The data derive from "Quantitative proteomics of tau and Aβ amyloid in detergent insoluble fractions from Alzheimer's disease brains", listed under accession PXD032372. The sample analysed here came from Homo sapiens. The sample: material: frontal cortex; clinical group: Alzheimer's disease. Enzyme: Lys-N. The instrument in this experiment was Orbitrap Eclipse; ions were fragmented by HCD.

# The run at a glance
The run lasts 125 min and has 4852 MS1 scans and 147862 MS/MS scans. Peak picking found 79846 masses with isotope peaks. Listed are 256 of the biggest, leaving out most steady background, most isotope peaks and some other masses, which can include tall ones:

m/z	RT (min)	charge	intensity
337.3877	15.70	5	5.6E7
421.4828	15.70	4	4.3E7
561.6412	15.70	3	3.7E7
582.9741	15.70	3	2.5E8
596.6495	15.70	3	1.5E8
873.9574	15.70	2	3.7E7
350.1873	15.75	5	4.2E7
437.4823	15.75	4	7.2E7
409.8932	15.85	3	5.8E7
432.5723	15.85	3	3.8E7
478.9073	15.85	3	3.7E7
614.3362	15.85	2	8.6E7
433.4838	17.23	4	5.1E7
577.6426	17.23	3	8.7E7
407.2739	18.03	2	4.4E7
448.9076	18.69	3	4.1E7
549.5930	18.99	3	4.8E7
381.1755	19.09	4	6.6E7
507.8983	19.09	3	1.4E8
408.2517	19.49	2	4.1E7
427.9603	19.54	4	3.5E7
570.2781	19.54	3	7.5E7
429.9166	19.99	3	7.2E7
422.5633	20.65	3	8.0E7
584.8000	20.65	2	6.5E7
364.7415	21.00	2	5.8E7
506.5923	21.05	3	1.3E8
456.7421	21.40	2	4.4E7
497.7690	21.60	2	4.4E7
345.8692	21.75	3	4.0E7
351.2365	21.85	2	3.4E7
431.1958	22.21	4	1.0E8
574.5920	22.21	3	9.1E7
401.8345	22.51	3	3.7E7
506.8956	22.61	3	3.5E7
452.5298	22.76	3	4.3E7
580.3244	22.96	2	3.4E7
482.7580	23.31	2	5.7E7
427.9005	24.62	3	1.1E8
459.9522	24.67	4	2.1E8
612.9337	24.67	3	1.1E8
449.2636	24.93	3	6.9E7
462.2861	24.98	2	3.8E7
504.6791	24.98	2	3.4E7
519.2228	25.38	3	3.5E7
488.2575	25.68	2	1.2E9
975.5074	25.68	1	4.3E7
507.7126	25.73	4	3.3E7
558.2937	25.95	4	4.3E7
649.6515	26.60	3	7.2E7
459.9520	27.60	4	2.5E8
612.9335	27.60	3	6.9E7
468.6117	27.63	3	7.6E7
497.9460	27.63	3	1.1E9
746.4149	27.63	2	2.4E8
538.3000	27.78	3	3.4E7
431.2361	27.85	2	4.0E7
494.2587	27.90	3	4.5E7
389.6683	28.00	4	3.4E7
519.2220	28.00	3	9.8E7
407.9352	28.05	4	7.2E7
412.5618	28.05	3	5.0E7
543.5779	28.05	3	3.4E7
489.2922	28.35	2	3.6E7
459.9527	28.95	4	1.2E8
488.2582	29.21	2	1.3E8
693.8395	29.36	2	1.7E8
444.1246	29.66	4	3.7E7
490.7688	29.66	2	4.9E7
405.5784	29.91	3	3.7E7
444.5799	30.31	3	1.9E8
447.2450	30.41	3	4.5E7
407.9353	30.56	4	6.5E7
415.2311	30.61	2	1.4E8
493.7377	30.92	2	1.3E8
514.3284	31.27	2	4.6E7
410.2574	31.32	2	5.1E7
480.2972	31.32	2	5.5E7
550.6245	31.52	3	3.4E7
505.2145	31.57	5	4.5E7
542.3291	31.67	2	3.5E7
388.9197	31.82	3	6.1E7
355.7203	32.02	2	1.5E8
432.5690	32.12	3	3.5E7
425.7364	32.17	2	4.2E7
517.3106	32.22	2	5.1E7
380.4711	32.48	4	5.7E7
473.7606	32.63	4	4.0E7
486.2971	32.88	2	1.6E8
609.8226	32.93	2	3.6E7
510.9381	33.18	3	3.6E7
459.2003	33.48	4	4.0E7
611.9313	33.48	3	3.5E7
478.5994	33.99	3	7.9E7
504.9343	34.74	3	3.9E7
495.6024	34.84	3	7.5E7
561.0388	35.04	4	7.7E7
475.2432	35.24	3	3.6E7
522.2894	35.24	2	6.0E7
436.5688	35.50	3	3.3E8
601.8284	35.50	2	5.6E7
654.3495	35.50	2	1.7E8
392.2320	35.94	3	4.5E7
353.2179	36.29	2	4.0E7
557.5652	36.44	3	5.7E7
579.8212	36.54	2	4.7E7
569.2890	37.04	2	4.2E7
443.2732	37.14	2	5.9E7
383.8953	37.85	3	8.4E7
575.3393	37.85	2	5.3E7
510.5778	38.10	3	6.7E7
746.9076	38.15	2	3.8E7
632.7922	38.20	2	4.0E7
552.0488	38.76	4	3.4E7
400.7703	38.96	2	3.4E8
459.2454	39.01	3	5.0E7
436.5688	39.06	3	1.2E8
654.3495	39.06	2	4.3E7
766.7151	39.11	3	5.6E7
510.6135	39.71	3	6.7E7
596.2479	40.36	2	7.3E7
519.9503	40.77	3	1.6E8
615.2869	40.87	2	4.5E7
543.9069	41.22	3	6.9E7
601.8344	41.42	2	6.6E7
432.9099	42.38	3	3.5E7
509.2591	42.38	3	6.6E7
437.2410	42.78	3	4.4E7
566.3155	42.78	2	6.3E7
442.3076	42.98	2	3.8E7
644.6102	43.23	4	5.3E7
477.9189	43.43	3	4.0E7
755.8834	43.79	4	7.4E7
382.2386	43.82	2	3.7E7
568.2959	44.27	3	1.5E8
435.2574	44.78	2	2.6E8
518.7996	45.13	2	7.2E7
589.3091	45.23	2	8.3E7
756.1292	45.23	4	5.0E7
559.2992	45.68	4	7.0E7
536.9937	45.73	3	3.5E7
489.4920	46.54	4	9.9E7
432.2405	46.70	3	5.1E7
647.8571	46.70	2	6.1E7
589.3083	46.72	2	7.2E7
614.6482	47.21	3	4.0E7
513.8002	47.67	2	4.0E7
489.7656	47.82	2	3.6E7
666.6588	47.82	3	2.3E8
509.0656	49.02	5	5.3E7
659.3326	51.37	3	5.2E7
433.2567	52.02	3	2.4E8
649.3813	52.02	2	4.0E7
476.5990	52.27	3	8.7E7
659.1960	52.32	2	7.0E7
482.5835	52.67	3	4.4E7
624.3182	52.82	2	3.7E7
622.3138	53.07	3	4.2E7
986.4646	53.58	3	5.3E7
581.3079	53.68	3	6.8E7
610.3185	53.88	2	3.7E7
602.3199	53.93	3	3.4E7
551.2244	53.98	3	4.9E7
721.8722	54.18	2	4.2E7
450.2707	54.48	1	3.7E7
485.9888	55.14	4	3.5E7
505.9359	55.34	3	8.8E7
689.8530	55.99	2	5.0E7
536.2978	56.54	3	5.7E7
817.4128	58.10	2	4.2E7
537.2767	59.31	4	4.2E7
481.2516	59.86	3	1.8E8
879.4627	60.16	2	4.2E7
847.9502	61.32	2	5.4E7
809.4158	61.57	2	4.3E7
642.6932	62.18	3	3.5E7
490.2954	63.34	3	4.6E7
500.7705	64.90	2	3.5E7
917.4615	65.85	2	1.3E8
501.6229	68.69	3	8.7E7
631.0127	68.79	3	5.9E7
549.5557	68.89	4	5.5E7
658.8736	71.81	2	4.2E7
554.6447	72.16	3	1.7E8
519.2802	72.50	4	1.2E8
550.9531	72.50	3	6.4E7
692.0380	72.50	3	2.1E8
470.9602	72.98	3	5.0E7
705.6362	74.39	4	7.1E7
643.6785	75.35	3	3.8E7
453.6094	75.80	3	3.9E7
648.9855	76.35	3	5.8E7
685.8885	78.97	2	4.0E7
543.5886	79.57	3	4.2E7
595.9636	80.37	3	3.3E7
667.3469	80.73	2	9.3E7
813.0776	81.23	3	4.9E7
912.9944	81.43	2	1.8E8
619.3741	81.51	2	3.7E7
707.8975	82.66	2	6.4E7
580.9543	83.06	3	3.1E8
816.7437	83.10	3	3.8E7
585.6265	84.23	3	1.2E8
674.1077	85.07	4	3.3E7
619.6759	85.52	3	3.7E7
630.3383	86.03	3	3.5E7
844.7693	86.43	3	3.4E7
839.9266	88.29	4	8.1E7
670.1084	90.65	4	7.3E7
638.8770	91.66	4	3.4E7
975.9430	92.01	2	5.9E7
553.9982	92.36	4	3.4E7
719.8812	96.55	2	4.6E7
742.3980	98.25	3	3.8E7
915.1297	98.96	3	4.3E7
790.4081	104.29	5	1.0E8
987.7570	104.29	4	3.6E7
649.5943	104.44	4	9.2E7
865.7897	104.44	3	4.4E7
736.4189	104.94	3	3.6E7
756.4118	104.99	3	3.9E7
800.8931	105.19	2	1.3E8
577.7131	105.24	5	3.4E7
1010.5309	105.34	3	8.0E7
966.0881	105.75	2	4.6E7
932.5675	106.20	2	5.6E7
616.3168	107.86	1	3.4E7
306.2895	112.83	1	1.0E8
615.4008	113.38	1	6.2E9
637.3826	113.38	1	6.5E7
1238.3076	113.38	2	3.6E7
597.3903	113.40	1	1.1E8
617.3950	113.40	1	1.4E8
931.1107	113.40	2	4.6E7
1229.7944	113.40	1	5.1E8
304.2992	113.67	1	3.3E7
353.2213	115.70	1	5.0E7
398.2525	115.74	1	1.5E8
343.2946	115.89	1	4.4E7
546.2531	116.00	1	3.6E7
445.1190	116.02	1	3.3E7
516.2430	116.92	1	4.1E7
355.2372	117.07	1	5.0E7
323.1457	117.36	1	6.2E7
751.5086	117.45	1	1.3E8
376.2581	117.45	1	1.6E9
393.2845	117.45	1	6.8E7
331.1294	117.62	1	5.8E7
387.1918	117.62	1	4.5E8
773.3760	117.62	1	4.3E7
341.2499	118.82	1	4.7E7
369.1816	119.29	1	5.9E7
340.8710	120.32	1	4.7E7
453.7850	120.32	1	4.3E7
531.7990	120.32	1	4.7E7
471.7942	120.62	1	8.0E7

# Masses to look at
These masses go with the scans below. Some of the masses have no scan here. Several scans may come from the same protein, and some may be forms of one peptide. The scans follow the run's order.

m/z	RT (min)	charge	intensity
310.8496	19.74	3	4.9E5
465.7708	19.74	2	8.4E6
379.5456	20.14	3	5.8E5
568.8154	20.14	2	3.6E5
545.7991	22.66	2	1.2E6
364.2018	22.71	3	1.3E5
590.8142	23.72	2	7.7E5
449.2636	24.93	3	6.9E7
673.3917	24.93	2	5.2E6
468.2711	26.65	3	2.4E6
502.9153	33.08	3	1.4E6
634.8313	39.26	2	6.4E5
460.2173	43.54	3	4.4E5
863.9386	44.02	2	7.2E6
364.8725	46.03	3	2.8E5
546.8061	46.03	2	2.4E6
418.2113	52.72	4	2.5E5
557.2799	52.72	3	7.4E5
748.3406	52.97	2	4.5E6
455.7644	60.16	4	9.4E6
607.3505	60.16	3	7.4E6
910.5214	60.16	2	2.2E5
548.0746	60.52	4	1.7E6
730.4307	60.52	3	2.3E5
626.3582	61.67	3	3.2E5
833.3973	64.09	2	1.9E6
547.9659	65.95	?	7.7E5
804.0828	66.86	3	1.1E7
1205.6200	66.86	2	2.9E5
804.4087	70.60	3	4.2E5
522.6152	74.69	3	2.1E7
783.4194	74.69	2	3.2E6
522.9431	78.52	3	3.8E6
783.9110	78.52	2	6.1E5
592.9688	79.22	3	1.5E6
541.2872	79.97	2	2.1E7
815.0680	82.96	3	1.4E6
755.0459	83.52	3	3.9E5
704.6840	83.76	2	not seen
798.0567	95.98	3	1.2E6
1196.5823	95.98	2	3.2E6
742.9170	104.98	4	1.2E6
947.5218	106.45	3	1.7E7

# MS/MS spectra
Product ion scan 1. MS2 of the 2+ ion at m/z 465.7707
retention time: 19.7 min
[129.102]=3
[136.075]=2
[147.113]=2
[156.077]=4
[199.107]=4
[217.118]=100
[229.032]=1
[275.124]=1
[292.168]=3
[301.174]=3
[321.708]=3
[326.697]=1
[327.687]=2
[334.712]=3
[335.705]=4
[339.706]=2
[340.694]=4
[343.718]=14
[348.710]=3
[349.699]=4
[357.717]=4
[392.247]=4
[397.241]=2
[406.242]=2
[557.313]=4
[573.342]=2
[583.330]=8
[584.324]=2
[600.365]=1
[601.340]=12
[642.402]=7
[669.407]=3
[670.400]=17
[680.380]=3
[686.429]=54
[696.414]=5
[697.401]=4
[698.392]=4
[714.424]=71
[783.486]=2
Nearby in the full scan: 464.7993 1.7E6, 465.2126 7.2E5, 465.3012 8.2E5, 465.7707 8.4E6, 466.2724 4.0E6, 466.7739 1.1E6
Assignments:
199.107	y2-H2O
217.118	y2
292.168	b5-H2O 2+
301.174	b5 2+
348.710	b6-H2O 2+
357.717	b6 2+
397.241	b7-H2O 2+
406.242	b7 2+
573.342	a5
583.330	b5-H2O
601.340	b5
686.429	a6
696.414	b6-H2O
697.401	b6-NH3
714.424	b6
Peptide matches: {"KRNTTIPT": "90%"}

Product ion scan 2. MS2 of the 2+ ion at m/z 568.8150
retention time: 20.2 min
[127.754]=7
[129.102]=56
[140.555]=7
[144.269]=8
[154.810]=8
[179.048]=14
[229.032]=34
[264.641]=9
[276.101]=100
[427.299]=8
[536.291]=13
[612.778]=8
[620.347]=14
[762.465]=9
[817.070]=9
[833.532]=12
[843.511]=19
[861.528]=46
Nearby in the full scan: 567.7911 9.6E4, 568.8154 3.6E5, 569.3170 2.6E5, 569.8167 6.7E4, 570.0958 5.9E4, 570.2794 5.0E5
Assignments:
179.048	y1
276.101	y2
427.299	b4
762.465	b7
833.532	a8
843.511	b8-H2O
861.528	b8
Peptide matches: {"KIGKPHTVPC[Carbamidomethyl]": "90%"}

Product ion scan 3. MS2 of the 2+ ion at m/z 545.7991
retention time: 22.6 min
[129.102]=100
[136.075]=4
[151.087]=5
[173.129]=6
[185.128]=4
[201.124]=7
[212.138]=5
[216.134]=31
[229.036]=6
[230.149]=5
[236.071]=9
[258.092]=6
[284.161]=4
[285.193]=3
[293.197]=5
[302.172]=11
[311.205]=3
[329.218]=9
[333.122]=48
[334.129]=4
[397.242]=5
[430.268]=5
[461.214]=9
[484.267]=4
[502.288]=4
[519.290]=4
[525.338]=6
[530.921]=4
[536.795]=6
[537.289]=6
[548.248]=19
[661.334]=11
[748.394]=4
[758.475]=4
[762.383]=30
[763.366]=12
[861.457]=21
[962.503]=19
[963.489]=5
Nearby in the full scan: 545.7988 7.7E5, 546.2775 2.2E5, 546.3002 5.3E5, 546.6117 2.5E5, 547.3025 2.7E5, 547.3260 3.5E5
Assignments:
173.129	internal TV-CO
201.124	internal TV
212.138	b2-H2O
216.134	internal SK
230.149	b2
236.071	y2
258.092	internal PC[Carbamidomethyl]
284.161	internal TVT-H2O
302.172	internal TVT
311.205	b3-H2O
329.218	b3
333.122	y3
430.268	b4
461.214	y4
525.338	b5-H2O
536.795	precursor-H2O 2+
537.289	precursor-NH3 2+
548.248	y5
661.334	y6
758.475	b7
762.383	y7
861.457	y8
962.503	y9
Peptide matches: {"KTVTISKPC[Carbamidomethyl]G": "99%"}

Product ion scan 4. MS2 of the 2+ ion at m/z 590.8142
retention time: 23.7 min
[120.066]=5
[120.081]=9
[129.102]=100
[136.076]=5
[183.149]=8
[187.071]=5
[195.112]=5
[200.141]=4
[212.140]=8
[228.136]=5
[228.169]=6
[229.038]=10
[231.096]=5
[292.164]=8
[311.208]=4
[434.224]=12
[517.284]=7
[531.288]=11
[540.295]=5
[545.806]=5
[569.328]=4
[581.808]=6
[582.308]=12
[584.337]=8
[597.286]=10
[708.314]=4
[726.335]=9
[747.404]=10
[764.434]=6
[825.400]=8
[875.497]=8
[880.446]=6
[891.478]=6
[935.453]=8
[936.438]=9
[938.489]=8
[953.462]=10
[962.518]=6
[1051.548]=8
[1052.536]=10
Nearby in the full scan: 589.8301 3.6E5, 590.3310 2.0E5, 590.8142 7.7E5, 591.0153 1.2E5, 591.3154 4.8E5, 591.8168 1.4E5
Assignments:
120.066	y1
136.076	immonium Y
187.071	internal GE
200.141	internal VQ-CO
228.136	internal VQ
228.169	b2
231.096	y2-H2O
292.164	internal YK
434.224	y4
531.288	b9 2+
581.808	precursor-H2O 2+
582.308	precursor-NH3 2+
584.337	b5
597.286	y5
708.314	y6-H2O
726.335	y6
747.404	b6
825.400	y7
875.497	b7
935.453	y8-H2O
936.438	y8-NH3
953.462	y8
1052.536	y9
Peptide matches: {"KVQVEYKGET": "99%"}

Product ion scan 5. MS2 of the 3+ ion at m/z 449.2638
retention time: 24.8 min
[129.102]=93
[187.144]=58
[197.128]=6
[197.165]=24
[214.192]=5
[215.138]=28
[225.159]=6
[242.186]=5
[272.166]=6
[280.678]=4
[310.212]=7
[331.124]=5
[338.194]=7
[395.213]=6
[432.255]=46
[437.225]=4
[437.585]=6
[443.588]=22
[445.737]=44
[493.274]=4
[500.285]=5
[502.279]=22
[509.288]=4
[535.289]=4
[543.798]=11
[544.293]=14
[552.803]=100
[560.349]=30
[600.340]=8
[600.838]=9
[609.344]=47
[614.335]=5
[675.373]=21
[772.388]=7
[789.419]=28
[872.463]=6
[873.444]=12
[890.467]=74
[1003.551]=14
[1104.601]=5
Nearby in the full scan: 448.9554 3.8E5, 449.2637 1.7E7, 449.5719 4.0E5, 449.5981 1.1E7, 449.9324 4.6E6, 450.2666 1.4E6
Assignments:
187.144	internal IT-CO
197.128	internal IT-H2O
214.192	a2
215.138	internal IT
225.159	b2-NH3
242.186	b2
272.166	y5-NH3 2+
280.678	y5 2+
331.124	internal TND
338.194	y6 2+
395.213	y7 2+
432.255	y4
437.225	y8-NH3 2+
443.588	precursor-NH3 3+
445.737	y8 2+
493.274	y9-H2O 2+
502.279	y9 2+
543.798	y10-H2O 2+
544.293	y10-NH3 2+
552.803	y10 2+
560.349	y5
600.340	y11-H2O 2+
600.838	y11-H2O 2+ iso1
609.344	y11 2+
675.373	y6
772.388	y7-NH3
789.419	y7
872.463	y8-H2O
873.444	y8-NH3
890.467	y8
1003.551	y9
1104.601	y10
Peptide matches: {"KITITNDKGRLS": "99%"}

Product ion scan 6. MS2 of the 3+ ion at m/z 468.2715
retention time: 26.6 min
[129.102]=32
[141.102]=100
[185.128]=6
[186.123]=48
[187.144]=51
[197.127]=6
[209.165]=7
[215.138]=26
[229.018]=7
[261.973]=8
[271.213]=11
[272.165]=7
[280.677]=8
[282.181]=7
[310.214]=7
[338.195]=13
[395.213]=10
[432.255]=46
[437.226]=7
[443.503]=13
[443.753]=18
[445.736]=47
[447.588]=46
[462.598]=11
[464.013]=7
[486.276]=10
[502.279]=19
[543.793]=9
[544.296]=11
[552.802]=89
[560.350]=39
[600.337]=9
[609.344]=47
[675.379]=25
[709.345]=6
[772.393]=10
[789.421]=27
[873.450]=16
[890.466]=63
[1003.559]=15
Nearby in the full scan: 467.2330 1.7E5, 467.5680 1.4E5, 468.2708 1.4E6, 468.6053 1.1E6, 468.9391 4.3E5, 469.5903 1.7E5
Against scan 5, the neutral mass is about 57.02 Da heavier. The peaks in common include that scan's y7, y7 2+, y8, y8 2+, y9, y9 2+, y10 2+ and y11 2+.
Assignments:
141.102	b2-H2O 2+
186.123	b1
187.144	internal IT-CO
197.127	internal IT-H2O
215.138	internal IT
271.213	a2
272.165	y5-NH3 2+
280.677	y5 2+
282.181	b2-NH3
338.195	y6 2+
395.213	y7 2+
432.255	y4
437.226	y8-NH3 2+
445.736	y8 2+
462.598	precursor-NH3 3+
486.276	b8 2+
502.279	y9 2+
543.793	y10-H2O 2+
544.296	y10-NH3 2+
552.802	y10 2+
560.350	y5
600.337	y11-H2O 2+
609.344	y11 2+
675.379	y6
772.393	y7-NH3
789.421	y7
873.450	y8-NH3
890.466	y8
1003.559	y9
Peptide matches: {"[Carbamidomethyl]-KITITNDKGRLS": "65%", "K[Carbamidomethyl]ITITNDKGRLS": "25%"}

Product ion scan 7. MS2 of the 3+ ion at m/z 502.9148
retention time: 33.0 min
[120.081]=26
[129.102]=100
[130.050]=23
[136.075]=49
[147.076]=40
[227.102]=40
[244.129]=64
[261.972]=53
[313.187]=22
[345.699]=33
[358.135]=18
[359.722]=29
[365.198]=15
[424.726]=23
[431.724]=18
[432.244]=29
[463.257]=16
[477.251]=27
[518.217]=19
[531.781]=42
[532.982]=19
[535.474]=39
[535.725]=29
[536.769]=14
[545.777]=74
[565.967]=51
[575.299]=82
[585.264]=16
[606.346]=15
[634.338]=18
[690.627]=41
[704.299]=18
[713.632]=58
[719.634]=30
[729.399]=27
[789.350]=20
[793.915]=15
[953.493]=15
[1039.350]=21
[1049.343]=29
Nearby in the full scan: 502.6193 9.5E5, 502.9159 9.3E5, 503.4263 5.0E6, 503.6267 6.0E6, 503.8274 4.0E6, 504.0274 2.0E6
Assignments:
120.081	immonium F
129.102	b2 2+
136.075	immonium Y
358.135	y3
585.264	y5
789.350	y7
Peptide matches: {"KKGPSGYGFNLHSD": "90%"}

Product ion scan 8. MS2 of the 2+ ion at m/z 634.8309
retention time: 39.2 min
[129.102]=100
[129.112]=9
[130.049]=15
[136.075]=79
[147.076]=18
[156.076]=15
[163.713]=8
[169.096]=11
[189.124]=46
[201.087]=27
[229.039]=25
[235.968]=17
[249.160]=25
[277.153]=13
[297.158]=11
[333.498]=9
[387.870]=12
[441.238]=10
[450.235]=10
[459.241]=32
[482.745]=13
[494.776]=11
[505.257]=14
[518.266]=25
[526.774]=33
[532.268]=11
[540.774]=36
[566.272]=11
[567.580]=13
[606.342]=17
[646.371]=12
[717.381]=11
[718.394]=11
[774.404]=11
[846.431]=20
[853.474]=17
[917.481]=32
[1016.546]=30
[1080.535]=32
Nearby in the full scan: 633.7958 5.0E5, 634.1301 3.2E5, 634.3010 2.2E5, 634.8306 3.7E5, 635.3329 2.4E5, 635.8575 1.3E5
Assignments:
136.075	immonium Y
189.124	y2
450.235	b8-H2O 2+
459.241	b8 2+
518.266	internal M[Oxidation]KEI
532.268	b9-NH3 2+
540.774	b9 2+
646.371	b5
846.431	b7
853.474	b8-CH4SO
917.481	b8
1016.546	b9-CH4SO
1080.535	b9
Peptide matches: {"KM[Oxidation]KEIAEAYLG": "70%", "KLKEM[Oxidation]AEAYLG": "20%"}

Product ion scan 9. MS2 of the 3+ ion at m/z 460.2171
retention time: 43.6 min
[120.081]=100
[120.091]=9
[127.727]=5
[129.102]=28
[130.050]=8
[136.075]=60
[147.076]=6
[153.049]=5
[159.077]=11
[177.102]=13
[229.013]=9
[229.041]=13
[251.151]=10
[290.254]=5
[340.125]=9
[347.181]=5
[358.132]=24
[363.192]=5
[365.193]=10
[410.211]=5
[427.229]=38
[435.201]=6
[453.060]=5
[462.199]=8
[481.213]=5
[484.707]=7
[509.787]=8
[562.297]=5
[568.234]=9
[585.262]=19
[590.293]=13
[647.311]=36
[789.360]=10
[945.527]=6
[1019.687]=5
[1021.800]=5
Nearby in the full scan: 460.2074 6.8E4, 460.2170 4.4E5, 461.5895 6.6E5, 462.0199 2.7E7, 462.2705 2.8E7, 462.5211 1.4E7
Against scan 7, the neutral mass is about 128.09 Da lighter. Recurring here: scan 7's y3, y5 and y7.
Assignments:
120.081	immonium F
136.075	immonium Y
251.151	internal LH
340.125	y3-H2O
358.132	y3
365.193	internal NLH
410.211	b5-NH3
427.229	b5
462.199	internal PSGYG
562.297	a6
568.234	y5-NH3
585.262	y5
590.293	b6
647.311	b7
789.360	y7
Peptide matches: {"KGPSGYGFNLHSD": "90%"}

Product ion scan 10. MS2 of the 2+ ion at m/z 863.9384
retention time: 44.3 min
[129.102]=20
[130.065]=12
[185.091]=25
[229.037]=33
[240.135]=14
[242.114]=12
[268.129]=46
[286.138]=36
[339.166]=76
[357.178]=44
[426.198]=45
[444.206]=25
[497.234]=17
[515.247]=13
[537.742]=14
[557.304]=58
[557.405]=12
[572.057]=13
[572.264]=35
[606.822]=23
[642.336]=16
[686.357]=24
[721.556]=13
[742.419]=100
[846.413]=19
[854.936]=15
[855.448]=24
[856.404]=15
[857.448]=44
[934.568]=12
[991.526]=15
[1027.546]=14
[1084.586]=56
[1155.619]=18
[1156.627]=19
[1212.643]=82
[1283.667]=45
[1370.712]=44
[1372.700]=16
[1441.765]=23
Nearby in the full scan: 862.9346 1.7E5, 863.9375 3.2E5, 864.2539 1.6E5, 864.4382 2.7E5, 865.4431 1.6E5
Assignments:
185.091	b2
268.129	b3-H2O
286.138	b3
339.166	b4-H2O
357.178	b4
426.198	b5-H2O
444.206	b5
497.234	b6-H2O
515.247	b6
557.304	y5
572.264	b7
606.822	y13 2+
642.336	y14 2+
742.419	y7
854.936	precursor-H2O 2+
857.448	y8
1027.546	y10
1084.586	y11
1155.619	y12
1156.627	y12 iso1
1212.643	y13
1283.667	y14
1370.712	y15
1441.765	y16
Peptide matches: {"[Acetyl]-AATASAGAGGIDGKPRTSP": "99%"}

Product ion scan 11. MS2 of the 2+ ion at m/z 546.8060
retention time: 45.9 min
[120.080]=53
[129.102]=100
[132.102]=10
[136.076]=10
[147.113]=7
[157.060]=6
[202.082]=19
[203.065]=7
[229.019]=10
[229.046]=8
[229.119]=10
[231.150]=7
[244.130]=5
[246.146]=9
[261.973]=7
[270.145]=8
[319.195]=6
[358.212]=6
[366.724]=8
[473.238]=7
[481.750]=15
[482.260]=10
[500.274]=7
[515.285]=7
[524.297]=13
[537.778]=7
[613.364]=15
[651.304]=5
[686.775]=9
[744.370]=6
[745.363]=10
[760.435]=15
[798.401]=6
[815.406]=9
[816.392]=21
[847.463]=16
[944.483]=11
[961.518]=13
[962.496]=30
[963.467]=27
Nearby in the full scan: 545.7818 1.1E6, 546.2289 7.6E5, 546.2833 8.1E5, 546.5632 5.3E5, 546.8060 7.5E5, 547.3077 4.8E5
Assignments:
120.080	immonium F
132.102	y1
229.119	y2-NH3
246.146	y2
500.274	b4
613.364	b5
760.435	b6
847.463	b7
944.483	b8-NH3
961.518	b8
Peptide matches: {"KKNELFSNL": "99%"}

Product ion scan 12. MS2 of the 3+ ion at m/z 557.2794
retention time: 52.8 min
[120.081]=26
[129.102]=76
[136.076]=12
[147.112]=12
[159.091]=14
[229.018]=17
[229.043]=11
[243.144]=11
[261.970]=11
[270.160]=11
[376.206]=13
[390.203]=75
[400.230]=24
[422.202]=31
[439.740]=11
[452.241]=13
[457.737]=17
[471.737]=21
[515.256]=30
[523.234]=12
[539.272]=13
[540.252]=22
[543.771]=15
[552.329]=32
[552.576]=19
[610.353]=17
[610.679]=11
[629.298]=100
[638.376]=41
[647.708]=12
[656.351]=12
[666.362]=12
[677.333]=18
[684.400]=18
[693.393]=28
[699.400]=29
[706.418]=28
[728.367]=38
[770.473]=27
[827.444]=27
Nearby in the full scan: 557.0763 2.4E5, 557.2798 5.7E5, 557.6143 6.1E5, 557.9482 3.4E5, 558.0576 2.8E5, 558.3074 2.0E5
Assignments:
120.081	immonium F
159.091	immonium W
400.230	y4
422.202	b6 2+
452.241	b3
471.737	b7 2+
515.256	y5
629.298	y6
728.367	y7
827.444	y8
Peptide matches: {"KHWPFM[Oxidation]VVNDAGRP": "90%"}

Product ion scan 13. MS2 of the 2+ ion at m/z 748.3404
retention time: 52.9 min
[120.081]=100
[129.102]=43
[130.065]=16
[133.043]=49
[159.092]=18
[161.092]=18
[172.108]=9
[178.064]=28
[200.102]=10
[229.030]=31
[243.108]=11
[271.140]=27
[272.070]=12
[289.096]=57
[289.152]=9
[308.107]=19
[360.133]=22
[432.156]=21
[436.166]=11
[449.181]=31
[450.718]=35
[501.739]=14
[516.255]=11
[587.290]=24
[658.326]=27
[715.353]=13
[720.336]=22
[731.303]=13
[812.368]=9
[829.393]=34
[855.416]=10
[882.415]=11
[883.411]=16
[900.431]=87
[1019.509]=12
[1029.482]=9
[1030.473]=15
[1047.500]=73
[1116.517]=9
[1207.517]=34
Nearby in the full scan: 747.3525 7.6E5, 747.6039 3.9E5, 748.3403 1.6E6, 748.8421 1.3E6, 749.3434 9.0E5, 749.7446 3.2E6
Assignments:
120.081	immonium F
133.043	immonium C(cam)
159.092	immonium W
161.092	y2
172.108	internal QA-CO
200.102	internal QA
243.108	internal AGN
271.140	y3-H2O
289.096	internal C[Carbamidomethyl]Q
289.152	y3
308.107	internal FC[Carbamidomethyl]
360.133	internal C[Carbamidomethyl]QA
432.156	y4-NH3
436.166	internal FC[Carbamidomethyl]Q
449.181	y4
450.718	b9 2+
516.255	b4
587.290	b5
658.326	b6
715.353	b7
812.368	b8-NH3
829.393	b8
882.415	b9-H2O
883.411	b9-NH3
900.431	b9
1019.509	a10
1029.482	b10-H2O
1030.473	b10-NH3
1047.500	b10
1207.517	b11
Peptide matches: {"KNWSAAGNAFC[Carbamidomethyl]QAA": "99%"}

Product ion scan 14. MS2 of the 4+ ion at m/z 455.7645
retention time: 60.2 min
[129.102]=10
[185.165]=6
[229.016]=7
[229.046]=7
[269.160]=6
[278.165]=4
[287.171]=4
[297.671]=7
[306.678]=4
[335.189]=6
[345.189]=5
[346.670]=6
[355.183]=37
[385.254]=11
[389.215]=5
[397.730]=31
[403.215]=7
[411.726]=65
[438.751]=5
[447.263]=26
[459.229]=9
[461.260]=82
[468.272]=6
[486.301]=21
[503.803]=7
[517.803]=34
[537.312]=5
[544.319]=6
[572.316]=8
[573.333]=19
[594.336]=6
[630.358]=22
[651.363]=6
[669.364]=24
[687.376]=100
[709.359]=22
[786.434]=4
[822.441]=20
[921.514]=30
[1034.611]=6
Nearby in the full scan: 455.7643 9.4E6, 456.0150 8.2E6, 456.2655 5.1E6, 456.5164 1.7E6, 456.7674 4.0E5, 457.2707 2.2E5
Assignments:
278.165	y5-H2O 2+
287.171	y5 2+
297.671	b5 2+
306.678	y6-H2O 2+
335.189	y7-H2O 2+
345.189	internal STR
346.670	b6-NH3 2+
355.183	b6 2+
385.254	y3
403.215	b7-NH3 2+
411.726	b7 2+
461.260	b8 2+
486.301	y4
517.803	b9 2+
573.333	y5
594.336	b5
630.358	y6
669.364	y7-H2O
687.376	y7
709.359	b6
786.434	y8
822.441	b7
921.514	b8
Peptide matches: {"KSQIHDIVLVGGSTRIP": "99%"}

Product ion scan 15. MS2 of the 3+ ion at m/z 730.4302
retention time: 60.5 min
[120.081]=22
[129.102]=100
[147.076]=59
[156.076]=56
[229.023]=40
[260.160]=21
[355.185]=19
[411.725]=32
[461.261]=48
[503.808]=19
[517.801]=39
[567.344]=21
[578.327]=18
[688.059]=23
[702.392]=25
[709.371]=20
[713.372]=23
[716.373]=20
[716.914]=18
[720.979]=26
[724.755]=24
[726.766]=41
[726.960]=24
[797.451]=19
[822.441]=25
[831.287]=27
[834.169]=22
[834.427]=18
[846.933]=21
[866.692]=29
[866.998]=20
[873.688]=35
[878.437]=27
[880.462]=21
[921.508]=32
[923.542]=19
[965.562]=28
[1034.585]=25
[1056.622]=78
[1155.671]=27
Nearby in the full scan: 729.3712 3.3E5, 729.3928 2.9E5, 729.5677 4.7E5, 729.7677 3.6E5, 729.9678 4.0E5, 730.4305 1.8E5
Relative to scan 14, this peptide measures about 369.24 Da heavier. Shared peaks include that scan's b6, b6 2+, b7, b7 2+, b8, b8 2+ and b9 2+. Shifted by that mass: that scan's y7 to 1056.622 (y10 here), y8 to 1155.671 (y11 here).
Assignments:
147.076	y1
260.160	y2
355.185	b6 2+
411.725	b7 2+
461.261	b8 2+
517.801	b9 2+
567.344	b10 2+
709.371	b6
724.755	precursor-NH3 3+
822.441	b7
866.998	y16 2+
921.508	b8
923.542	y17 2+
965.562	b18 2+
1034.585	b9
1056.622	y10
1155.671	y11
Peptide matches: {"KSQIHDIVLVGGSTRIPKIQ": "90%"}

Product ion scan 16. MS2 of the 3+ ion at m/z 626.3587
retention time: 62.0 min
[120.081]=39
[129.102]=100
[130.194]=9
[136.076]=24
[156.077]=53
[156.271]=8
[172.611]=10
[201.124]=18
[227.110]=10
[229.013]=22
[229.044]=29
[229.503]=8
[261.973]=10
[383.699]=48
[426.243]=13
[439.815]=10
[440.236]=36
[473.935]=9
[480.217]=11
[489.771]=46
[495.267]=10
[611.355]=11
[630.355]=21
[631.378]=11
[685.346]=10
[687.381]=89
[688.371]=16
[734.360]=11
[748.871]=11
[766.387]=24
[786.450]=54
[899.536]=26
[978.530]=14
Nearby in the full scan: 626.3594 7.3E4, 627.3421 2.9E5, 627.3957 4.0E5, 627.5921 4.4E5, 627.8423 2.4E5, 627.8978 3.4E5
Assignments:
383.699	b6 2+
440.236	b7 2+
489.771	b8 2+
630.355	y6
687.381	y7
766.387	b6
786.450	y8
899.536	y9
978.530	b8
Peptide matches: {"KSQIH[Carbamidomethyl]DIVLVGGSTRIP": "25%", "KSQIHD[Carbamidomethyl]IVLVGGSTRIP": "10%"}

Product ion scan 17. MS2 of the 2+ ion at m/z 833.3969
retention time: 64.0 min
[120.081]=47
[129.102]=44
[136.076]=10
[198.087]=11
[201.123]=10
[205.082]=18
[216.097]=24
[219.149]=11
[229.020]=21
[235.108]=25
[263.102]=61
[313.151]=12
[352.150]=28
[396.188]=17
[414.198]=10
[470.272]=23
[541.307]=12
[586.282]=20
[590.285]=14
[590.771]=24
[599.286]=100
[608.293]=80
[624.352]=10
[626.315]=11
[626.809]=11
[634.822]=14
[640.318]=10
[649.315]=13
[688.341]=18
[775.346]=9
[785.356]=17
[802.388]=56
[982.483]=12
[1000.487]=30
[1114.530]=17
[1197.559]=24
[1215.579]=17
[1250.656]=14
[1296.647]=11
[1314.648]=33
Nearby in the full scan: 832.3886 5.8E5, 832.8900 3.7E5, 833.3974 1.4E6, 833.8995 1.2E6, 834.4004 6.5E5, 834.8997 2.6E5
Assignments:
120.081	immonium F
198.087	internal TN-H2O
201.123	internal TV
205.082	y2
216.097	internal TN
235.108	internal FD-CO
263.102	internal FD
313.151	internal NPT
352.150	y3
414.198	internal PTNT
470.272	b4
541.307	b5
599.286	b11-H2O 2+
608.293	b11 2+
649.315	b12-NH3 2+
688.341	b6
785.356	b7-NH3
802.388	b7
982.483	b9-H2O
1000.487	b9
1114.530	b10
1197.559	b11-H2O
1215.579	b11
1296.647	b12-H2O
1314.648	b12
Peptide matches: {"KNQVAM[Oxidation]NPTNTVFDA": "99%"}

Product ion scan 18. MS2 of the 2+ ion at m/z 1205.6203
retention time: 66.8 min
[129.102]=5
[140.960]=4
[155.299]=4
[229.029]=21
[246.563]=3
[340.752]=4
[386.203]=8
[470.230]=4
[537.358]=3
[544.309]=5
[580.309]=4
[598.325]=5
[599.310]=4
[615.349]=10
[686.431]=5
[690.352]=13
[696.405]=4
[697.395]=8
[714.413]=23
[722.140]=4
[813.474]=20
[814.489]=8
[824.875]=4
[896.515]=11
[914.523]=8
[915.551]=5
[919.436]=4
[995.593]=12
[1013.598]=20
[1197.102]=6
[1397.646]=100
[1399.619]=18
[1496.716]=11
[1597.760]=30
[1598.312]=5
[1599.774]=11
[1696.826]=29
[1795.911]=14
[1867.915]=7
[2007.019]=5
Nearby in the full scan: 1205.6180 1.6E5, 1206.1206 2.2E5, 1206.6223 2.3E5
Assignments:
386.203	internal VTNA
544.309	b5
598.325	b6-NH3
615.349	b6
690.352	y6
696.405	b7-H2O
697.395	b7-NH3
714.413	b7
813.474	b8
896.515	b9-H2O
914.523	b9
995.593	b10-H2O
1013.598	b10
1197.102	precursor-NH3 2+
1397.646	y12
1496.716	y13
1597.760	y14
1696.826	y15
1795.911	y16
Peptide matches: {"KTVTNAVVTVPAYFNDSQRQAT": "90%"}

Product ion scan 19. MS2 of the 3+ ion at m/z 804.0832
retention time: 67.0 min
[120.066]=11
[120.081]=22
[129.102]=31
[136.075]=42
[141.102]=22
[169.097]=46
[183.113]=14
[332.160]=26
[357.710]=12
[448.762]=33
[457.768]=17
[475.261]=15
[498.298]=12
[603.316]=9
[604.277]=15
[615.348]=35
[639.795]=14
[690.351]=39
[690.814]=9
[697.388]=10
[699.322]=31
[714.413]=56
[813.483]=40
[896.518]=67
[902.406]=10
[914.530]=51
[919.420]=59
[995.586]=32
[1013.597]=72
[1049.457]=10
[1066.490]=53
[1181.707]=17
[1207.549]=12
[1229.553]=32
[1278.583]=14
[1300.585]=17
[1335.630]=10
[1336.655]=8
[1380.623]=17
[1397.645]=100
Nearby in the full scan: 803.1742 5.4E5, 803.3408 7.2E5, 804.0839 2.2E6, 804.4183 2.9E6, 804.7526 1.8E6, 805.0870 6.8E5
The same neutral mass as scan 18, at another charge and at about the same time. Shared peaks include scan 18's b6, b7, b8, b9, b10, y6 and y12.
Assignments:
120.066	y1
120.081	immonium F
136.075	immonium Y
141.102	internal PA-CO
169.097	internal PA
332.160	internal PAY
357.710	b7 2+
448.762	b9-H2O 2+
457.768	b9 2+
475.261	y4
498.298	b10-H2O 2+
603.316	y5
615.348	b6
690.351	y6
690.814	y12-NH3 2+
697.388	b7-NH3
699.322	y12 2+
714.413	b7
813.483	b8
896.518	b9-H2O
914.530	b9
919.420	y8
995.586	b10-H2O
1013.597	b10
1049.457	y9-NH3
1066.490	y9
1229.553	y10
1300.585	y11
1380.623	y12-NH3
1397.645	y12
Peptide matches: {"KTVTNAVVTVPAYFNDSQRQAT": "99%"}

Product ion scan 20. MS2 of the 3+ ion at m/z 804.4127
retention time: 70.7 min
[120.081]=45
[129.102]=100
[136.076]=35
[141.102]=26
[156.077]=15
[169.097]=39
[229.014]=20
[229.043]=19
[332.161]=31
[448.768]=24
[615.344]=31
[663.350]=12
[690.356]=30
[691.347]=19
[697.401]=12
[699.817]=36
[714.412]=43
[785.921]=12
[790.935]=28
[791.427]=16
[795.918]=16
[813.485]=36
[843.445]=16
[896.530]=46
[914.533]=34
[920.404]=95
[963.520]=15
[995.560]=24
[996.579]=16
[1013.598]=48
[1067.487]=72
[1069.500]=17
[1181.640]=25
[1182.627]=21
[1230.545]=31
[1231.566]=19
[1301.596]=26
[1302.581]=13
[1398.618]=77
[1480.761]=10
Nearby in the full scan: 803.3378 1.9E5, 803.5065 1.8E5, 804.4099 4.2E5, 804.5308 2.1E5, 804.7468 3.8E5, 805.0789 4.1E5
Against scan 19, the neutral mass is about 0.99 Da heavier. Recurring here: scan 19's b6, b7, b8, b9, b10 and y6. Shifted by that mass: scan 19's y8 to 920.404, y9 to 1067.487, y10 to 1230.545, y11 to 1301.596, y12 to 1398.618.
Assignments:
120.081	immonium F
136.076	immonium Y
141.102	internal PA-CO
169.097	internal PA
332.161	internal PAY
448.768	b9-H2O 2+
615.344	b6
690.356	y6
697.401	b7-NH3
699.817	y12 2+
714.412	b7
813.485	b8
896.530	b9-H2O
914.533	b9
920.404	y8
996.579	b10-NH3
1013.598	b10
1067.487	y9
1230.545	y10
1301.596	y11
1398.618	y12
Peptide matches: {"KTVTNAVVTVPAYFN[Deamidated]DSQRQAT": "70%", "KTVTNAVVTVPAYFNDSQRQ[Deamidated]AT": "10%", "KTVTNAVVTVPAYFNDSQ[Deamidated]RQAT": "5%"}

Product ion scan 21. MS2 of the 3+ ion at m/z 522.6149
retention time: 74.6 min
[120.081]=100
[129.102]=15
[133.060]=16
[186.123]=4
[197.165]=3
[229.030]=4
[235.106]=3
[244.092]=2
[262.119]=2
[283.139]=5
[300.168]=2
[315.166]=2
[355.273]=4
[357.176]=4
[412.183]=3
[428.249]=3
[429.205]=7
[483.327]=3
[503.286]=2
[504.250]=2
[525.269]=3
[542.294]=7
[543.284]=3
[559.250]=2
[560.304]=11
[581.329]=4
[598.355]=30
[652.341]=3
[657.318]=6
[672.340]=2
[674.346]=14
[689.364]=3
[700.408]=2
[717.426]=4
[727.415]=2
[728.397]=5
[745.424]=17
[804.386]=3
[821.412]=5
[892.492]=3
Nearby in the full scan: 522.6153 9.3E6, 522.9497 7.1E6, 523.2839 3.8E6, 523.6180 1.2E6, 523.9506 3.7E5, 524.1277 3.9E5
Assignments:
120.081	immonium F
133.060	y1
186.123	internal GK
244.092	internal QD
262.119	internal FN
300.168	internal NGK
315.166	internal GKE
355.273	b3
357.176	y3-H2O
428.249	internal GKEL
483.327	b4
503.286	y4
542.294	y5-H2O
560.304	y5
581.329	b5-NH3
598.355	b5
652.341	b11-NH3 2+
657.318	y6-NH3
674.346	y6
717.426	a6
727.415	b6-H2O
728.397	b6-NH3
745.424	b6
804.386	y7-NH3
821.412	y7
892.492	b7
Peptide matches: {"KLLQDFFNGKELN": "99%"}

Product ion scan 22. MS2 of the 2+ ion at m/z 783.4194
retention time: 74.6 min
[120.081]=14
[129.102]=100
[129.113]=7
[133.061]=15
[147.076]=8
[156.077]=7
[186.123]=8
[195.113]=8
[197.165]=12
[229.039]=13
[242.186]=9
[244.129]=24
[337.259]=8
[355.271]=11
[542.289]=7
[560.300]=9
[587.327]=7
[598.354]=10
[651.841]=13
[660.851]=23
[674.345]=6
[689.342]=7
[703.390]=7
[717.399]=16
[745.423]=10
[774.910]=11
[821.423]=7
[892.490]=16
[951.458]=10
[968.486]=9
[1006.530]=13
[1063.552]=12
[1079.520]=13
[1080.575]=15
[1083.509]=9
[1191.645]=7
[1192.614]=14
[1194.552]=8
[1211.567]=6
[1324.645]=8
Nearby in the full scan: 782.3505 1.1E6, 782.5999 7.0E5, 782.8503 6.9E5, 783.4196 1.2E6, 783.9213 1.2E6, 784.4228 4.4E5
The same neutral mass as scan 21, at another charge and at about the same time. Shared peaks include scan 21's b3, b5, b6, b7, y1, y5, y6 and y7.
Assignments:
120.081	immonium F
133.061	y1
186.123	internal GK
242.186	b2
337.259	b3-H2O
355.271	b3
542.289	y5-H2O
560.300	y5
587.327	b10-H2O 2+
598.354	b5
651.841	b11-H2O 2+
660.851	b11 2+
674.345	y6
717.399	b12 2+
745.423	b6
774.910	precursor-NH3 2+
821.423	y7
892.490	b7
951.458	y8-NH3
968.486	y8
1006.530	b8
1063.552	b9
1083.509	y9
1191.645	b10
1194.552	y10-NH3
1211.567	y10
1324.645	y11
Peptide matches: {"KLLQDFFNGKELN": "99%"}

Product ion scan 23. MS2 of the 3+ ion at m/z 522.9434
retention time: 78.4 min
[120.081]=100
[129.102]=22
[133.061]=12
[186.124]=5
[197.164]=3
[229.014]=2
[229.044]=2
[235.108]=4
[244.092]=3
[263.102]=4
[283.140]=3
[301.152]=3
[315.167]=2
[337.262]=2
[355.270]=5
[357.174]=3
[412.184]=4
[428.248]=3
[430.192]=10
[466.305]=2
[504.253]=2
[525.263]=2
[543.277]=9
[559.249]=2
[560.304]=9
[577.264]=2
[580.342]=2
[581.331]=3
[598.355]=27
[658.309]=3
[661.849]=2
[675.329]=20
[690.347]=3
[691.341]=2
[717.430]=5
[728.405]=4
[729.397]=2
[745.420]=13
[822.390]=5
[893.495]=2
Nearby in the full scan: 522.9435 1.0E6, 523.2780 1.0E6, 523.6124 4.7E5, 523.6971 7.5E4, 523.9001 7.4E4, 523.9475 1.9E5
Compared with scan 22, the neutral mass is about 0.98 Da heavier. Recurring here: scan 22's b3, b5, b6, y1 and y5. Moved by the same mass: that scan's y6 to 675.329, y7 to 822.390.
Assignments:
120.081	immonium F
133.061	y1
186.124	internal GK
235.108	internal DF-CO
244.092	internal QD
263.102	internal DF
301.152	internal N[Deamidated]GK
315.167	internal GKE
337.262	b3-H2O
355.270	b3
357.174	y3-H2O
428.248	internal GKEL
430.192	internal N[Deamidated]GKE
466.305	b4-NH3
543.277	y5-NH3
560.304	y5
580.342	b5-H2O
581.331	b5-NH3
598.355	b5
658.309	y6-NH3
675.329	y6
717.430	a6
745.420	b6
822.390	y7
Peptide matches: {"KLLQDFFN[Deamidated]GKELN": "99%"}

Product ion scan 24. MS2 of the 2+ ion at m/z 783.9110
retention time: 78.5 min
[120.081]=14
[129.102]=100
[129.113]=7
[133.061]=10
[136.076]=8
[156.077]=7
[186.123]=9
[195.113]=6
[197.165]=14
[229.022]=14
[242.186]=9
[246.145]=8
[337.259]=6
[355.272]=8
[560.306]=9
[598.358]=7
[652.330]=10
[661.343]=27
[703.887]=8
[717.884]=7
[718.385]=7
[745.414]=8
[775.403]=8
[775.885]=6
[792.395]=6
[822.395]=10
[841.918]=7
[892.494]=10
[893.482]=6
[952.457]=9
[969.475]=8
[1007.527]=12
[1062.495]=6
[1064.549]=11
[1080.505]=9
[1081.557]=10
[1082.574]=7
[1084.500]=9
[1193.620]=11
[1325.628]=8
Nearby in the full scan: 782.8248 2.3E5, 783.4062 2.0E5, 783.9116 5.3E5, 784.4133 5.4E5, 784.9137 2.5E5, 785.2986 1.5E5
Same neutral mass as scan 23, in a different charge state and at about the same time. Recurring here: scan 23's b3, b5, b6, y1, y5 and y7.
Assignments:
120.081	immonium F
133.061	y1
186.123	internal GK
242.186	b2
246.145	y2
337.259	b3-H2O
355.272	b3
560.306	y5
598.358	b5
652.330	b11-H2O 2+
661.343	b11 2+
717.884	b12 2+
718.385	b12 2+ iso1
745.414	b6
775.403	precursor-NH3 2+
822.395	y7
892.494	b7
952.457	y8-NH3
969.475	y8
1007.527	b8
1064.549	b9
1084.500	y9
1325.628	y11
Peptide matches: {"KLLQDFFN[Deamidated]GKELN": "98%"}

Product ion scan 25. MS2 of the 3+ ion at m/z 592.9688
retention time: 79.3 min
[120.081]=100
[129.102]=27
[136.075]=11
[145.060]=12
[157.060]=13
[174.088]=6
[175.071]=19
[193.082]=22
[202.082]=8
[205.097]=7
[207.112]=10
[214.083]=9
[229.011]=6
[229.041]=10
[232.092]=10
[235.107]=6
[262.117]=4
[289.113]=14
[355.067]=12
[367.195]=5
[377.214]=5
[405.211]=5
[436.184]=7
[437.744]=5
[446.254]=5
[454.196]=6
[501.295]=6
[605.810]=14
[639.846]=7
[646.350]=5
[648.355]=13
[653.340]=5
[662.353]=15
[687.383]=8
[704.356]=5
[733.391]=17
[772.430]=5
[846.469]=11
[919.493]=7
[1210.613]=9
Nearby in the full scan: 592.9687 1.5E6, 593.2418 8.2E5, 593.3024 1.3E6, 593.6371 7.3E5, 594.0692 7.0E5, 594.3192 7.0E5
Assignments:
120.081	immonium F
145.060	internal SG
174.088	internal NS-CO
175.071	y2-H2O
193.082	y2
202.082	internal NS
205.097	internal FG
207.112	internal SF-CO
232.092	y3-H2O
235.107	internal SF
262.117	internal FGG
289.113	y4-H2O
405.211	internal FSGL
436.184	y5-H2O
454.196	y5
605.810	b11 2+
653.340	b12-H2O 2+
662.353	b12 2+
772.430	b7
919.493	b8
1210.613	b11
Peptide matches: {"KVKNSQSFFSGLFGGSS": "90%"}

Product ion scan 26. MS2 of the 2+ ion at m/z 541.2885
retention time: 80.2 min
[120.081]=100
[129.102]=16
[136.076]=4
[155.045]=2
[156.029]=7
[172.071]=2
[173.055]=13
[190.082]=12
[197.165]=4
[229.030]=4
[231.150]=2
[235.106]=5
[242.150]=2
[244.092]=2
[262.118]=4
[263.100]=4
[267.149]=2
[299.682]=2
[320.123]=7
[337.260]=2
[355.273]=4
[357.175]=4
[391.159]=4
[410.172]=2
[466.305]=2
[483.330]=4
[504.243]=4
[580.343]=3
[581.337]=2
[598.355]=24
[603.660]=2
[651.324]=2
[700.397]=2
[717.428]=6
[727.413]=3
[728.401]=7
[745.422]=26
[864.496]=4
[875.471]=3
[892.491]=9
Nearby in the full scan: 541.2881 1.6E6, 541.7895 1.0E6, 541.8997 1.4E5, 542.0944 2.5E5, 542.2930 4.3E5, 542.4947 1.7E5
Compared with scan 21, this peptide measures about 484.26 Da lighter. The peaks in common include that scan's b3, b4, b5, b6 and b7. Moved by the same mass: that scan's y6 to 190.082 (y2 here).
Assignments:
120.081	immonium F
172.071	y2-H2O
173.055	y2-NH3
190.082	y2
235.106	internal DF-CO
242.150	internal LQ
244.092	internal QD
262.118	internal FN
263.100	internal DF
299.682	b5 2+
320.123	y3-NH3
337.260	b3-H2O
355.273	b3
357.175	internal LQD
391.159	internal QDF
410.172	internal DFF
466.305	b4-NH3
483.330	b4
504.243	internal LQDF
580.343	b5-H2O
598.355	b5
717.428	a6
727.413	b6-H2O
728.401	b6-NH3
745.422	b6
864.496	a7
875.471	b7-NH3
892.491	b7
Peptide matches: {"KLLQDFFNG": "99%"}

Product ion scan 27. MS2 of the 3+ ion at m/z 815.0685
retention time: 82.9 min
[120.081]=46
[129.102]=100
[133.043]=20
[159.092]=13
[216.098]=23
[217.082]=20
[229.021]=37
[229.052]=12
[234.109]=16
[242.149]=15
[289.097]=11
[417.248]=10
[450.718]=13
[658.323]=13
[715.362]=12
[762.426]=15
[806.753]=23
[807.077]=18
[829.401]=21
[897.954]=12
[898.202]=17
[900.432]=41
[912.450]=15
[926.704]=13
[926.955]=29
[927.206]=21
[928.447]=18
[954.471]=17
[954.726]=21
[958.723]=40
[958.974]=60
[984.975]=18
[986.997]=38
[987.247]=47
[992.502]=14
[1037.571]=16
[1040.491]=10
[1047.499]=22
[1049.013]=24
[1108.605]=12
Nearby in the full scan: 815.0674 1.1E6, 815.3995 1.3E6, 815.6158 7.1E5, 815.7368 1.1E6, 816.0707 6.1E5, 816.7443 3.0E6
Compared with scan 13, this peptide measures about 947.52 Da heavier. The peaks in common include scan 13's b6, b7, b8, b9, b9 2+ and b10. Shifted by that mass: that scan's y2 to 1108.605 (y10 here).
Assignments:
120.081	immonium F
133.043	immonium C(cam)
159.092	immonium W
216.098	y2-H2O
217.082	y2-NH3
234.109	y2
450.718	b9 2+
658.323	b6
715.362	b7
829.401	b8
900.432	b9
928.447	b17 2+
984.975	b18 2+
1037.571	y9
1040.491	b19-NH3 2+
1047.499	b10
1049.013	b19 2+
1108.605	y10
Peptide matches: {"KNWSAAGNAFC[Carbamidomethyl]QAAQLHLQLQS": "99%"}

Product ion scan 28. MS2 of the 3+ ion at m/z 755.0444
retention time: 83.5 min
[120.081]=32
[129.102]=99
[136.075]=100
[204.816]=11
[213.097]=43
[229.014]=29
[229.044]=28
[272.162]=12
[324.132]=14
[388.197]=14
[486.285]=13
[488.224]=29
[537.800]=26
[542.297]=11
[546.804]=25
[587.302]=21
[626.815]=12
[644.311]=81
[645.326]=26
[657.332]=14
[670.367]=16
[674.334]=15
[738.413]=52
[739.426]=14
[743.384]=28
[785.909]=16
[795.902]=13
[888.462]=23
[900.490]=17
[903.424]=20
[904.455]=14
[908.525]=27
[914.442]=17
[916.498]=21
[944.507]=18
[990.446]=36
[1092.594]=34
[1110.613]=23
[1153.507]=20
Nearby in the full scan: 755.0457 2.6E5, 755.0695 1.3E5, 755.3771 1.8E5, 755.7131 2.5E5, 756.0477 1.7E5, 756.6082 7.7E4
Assignments:
120.081	immonium F
136.075	immonium Y
213.097	y2
272.162	internal LGT
324.132	y3-NH3
488.224	y4
546.804	b12-H2O 2+
587.302	y5
644.311	y6
738.413	b8
743.384	y7
888.462	b18 2+
903.424	y8
908.525	b10
990.446	y9
1092.594	b12-H2O
1110.613	b12
1153.507	y10
Peptide matches: {"KGPAVGIDLGTTYSC[Carbamidomethyl]VGVFQHG": "90%"}

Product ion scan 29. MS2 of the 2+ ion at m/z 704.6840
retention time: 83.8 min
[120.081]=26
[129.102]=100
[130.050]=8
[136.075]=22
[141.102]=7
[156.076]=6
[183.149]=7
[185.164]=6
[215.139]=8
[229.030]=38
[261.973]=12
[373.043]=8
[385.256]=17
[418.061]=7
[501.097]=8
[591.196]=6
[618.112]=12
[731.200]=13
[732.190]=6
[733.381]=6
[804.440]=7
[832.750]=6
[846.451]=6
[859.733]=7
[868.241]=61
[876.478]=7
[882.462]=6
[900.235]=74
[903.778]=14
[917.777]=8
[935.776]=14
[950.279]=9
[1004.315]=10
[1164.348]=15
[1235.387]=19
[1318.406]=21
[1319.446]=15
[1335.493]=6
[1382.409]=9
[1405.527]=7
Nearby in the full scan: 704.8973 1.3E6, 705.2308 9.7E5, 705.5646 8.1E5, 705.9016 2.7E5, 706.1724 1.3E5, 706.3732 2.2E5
Assignments: none made
Peptide matches: unassigned

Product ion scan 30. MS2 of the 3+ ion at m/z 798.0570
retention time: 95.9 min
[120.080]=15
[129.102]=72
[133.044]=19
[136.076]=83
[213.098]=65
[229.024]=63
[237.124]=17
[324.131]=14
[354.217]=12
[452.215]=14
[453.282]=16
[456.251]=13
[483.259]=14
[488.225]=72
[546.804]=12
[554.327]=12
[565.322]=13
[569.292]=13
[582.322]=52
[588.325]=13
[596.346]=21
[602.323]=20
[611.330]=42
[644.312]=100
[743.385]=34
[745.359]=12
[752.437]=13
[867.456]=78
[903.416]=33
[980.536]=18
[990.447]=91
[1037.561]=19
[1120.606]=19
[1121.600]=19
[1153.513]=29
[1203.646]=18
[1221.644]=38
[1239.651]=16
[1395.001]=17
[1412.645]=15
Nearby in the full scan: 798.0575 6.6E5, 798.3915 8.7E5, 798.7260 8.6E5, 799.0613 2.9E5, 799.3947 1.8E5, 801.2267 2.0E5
Against scan 28, the neutral mass is about 129.04 Da heavier. Recurring here: that scan's y2, y4, y6, y7, y8, y9 and y10. Moved by the same mass: that scan's b8 to 867.456 (b9 here), b10 to 1037.561 (b11 here), b12 to 1239.651 (b13 here).
Assignments:
120.080	immonium F
133.044	immonium C(cam)
136.076	immonium Y
213.098	y2
324.131	y3-NH3
354.217	internal KGPA
452.215	y8 2+
483.259	b5
488.225	y4
554.327	a6
582.322	b6
611.330	b13-H2O 2+
644.312	y6
743.385	y7
752.437	b8
867.456	b9
903.416	y8
980.536	b10
990.447	y9
1037.561	b11
1120.606	b12-H2O
1121.600	b12-NH3
1153.513	y10
1221.644	b13-H2O
1239.651	b13
1412.645	y13
Peptide matches: {"[Acetyl]-SKGPAVGIDLGTTYSC[Carbamidomethyl]VGVFQHG": "99%"}

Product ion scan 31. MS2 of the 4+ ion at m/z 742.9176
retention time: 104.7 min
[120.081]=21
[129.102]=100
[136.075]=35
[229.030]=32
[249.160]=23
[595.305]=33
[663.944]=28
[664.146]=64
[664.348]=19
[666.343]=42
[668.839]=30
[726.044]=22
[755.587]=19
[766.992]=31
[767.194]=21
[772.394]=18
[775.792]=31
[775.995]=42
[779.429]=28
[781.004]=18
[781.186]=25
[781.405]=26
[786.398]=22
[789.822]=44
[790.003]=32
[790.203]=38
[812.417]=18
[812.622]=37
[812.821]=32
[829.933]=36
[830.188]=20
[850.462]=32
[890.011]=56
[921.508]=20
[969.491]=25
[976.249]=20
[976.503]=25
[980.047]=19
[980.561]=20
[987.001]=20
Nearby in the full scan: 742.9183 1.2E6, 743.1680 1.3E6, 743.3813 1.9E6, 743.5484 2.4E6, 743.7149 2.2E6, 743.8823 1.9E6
Assignments:
129.102	y1-H2O
136.075	immonium Y
595.305	y5
666.343	y6
779.429	y7
850.462	y8
890.011	b17 2+
921.508	y9
980.047	b19-H2O 2+
980.561	b19-NH3 2+
Peptide matches: {"KDAGTIAGLNVLRIINEPTAAAIAYGLDK": "60%"}

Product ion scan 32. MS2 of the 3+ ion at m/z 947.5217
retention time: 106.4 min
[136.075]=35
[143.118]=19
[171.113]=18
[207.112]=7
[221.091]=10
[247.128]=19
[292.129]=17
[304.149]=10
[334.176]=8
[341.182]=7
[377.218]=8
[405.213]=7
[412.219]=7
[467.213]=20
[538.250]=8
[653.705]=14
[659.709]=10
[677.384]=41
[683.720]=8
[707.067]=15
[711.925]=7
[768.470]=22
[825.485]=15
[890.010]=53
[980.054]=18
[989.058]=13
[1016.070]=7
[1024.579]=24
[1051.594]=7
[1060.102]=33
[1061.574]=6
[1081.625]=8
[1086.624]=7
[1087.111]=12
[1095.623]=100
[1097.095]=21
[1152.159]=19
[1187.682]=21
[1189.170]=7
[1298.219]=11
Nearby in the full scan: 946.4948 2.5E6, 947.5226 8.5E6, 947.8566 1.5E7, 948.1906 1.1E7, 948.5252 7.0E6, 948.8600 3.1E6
Assignments:
136.075	immonium Y
143.118	internal GL-CO
171.113	internal GL
221.091	internal YG
247.128	y2
292.129	internal AYG
304.149	y3
334.176	internal YGL
341.182	internal PTAA
405.213	internal IAYG
412.219	internal PTAAA
467.213	y4
538.250	y5
711.925	b14 2+
768.470	b15 2+
825.485	b16 2+
890.010	b17 2+
980.054	b19-H2O 2+
989.058	b19 2+
1016.070	b20-NH3 2+
1024.579	b20 2+
1051.594	b21-NH3 2+
1060.102	b21 2+
1087.111	b22-NH3 2+
1095.623	b22 2+
1152.159	b23 2+
1187.682	b24 2+
Peptide matches: {"KDAGTIAGLNVLRIINEPTAAAIAYGLD": "90%"}

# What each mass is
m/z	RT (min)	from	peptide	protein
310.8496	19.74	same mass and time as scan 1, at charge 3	KRNTTIPT	HSPA8 (or a close relative)
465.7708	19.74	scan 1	KRNTTIPT	HSPA8 (or a close relative)
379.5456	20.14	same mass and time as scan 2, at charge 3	KIGKPHTVPC[Carbamidomethyl]	RPS2
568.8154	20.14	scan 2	KIGKPHTVPC[Carbamidomethyl]	RPS2
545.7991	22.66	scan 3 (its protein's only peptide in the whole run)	KTVTISKPC[Carbamidomethyl]G	PTN (rests on one peptide)
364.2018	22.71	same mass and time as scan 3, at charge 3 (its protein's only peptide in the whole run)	KTVTISKPC[Carbamidomethyl]G	PTN (rests on one peptide)
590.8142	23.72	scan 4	KVQVEYKGET	HSPA8 (or a close relative)
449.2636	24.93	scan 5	KITITNDKGRLS	HSPA8 (or a close relative)
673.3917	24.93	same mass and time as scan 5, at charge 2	KITITNDKGRLS	HSPA8 (or a close relative)
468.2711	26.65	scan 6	[Carbamidomethyl]-KITITNDKGRLS (site uncertain)	HSPA8 (or a close relative)
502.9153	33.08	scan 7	KKGPSGYGFNLHSD	NHERF1
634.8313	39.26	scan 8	KM[Oxidation]KEIAEAYLG (uncertain)	HSPA8 (or a close relative), if the peptide is right
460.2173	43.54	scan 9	KGPSGYGFNLHSD	NHERF1
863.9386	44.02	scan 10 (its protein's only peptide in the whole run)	[Acetyl]-AATASAGAGGIDGKPRTSP	SLC25A11 (rests on one peptide)
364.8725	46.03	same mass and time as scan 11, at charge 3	KKNELFSNL	NHERF1
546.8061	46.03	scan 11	KKNELFSNL	NHERF1
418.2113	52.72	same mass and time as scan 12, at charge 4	KHWPFM[Oxidation]VVNDAGRP	HSPA8
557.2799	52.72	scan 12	KHWPFM[Oxidation]VVNDAGRP	HSPA8
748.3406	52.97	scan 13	KNWSAAGNAFC[Carbamidomethyl]QAA	NAPA (or a close relative)
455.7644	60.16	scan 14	KSQIHDIVLVGGSTRIP	HSPA8
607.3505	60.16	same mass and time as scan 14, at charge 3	KSQIHDIVLVGGSTRIP	HSPA8
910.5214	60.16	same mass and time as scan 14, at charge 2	KSQIHDIVLVGGSTRIP	HSPA8
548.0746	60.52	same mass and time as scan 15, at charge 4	KSQIHDIVLVGGSTRIPKIQ	HSPA8
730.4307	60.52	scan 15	KSQIHDIVLVGGSTRIPKIQ	HSPA8
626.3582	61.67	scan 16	KSQIH[Carbamidomethyl]DIVLVGGSTRIP (only a guess)	HSPA8, if the peptide is right
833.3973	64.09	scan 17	KNQVAM[Oxidation]NPTNTVFDA	HSPA8
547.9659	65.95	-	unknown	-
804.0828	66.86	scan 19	KTVTNAVVTVPAYFNDSQRQAT	HSPA8
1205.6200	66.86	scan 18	KTVTNAVVTVPAYFNDSQRQAT	HSPA8
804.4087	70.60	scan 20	KTVTNAVVTVPAYFN[Deamidated]DSQRQAT (site uncertain)	HSPA8
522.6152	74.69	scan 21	KLLQDFFNGKELN	HSPA8 (or a close relative)
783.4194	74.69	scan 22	KLLQDFFNGKELN	HSPA8 (or a close relative)
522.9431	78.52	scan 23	KLLQDFFN[Deamidated]GKELN	HSPA8 (or a close relative)
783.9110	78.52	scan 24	KLLQDFFN[Deamidated]GKELN	HSPA8 (or a close relative)
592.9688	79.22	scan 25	KVKNSQSFFSGLFGGSS	NAPA
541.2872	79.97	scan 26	KLLQDFFNG	HSPA8 (or a close relative)
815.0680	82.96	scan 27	KNWSAAGNAFC[Carbamidomethyl]QAAQLHLQLQS	NAPA
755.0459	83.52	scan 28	KGPAVGIDLGTTYSC[Carbamidomethyl]VGVFQHG	HSPA8
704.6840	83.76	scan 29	unknown	-
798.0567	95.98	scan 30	[Acetyl]-SKGPAVGIDLGTTYSC[Carbamidomethyl]VGVFQHG	HSPA8
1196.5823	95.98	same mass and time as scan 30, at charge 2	[Acetyl]-SKGPAVGIDLGTTYSC[Carbamidomethyl]VGVFQHG	HSPA8
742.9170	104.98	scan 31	KDAGTIAGLNVLRIINEPTAAAIAYGLDK (uncertain)	HSPA8, if the peptide is right
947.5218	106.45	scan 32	KDAGTIAGLNVLRIINEPTAAAIAYGLD	HSPA8

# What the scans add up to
- Scans 1, 4, 5, 6, 12, 14, 15, 17, 18, 19, 20, 21, 22, 23, 24, 26, 28, 30 and 32: 13 peptides of Heat shock cognate 71 kDa protein (HSPA8, P11142). These scans cover residues 2-24, 56-70, 88-111, 137-186, 328-360, 415-422 and 500-511 of its 646 residues. 5 of the peptides could also come from a close relative. Scans 8, 16 and 31 may belong here too.
- Scans 7, 9 and 11: 3 peptides of Na(+)/H(+) exchange regulatory cofactor NHE-RF1 (NHERF1, O14745). These scans cover residues 158-171 and 350-358 of its 358 residues.
- Scans 13, 25 and 27: 3 peptides of Alpha-soluble NSF attachment protein (NAPA, P54920). These scans cover residues 20-36 and 56-77 of its 295 residues. 1 of the peptides could also come from a close relative.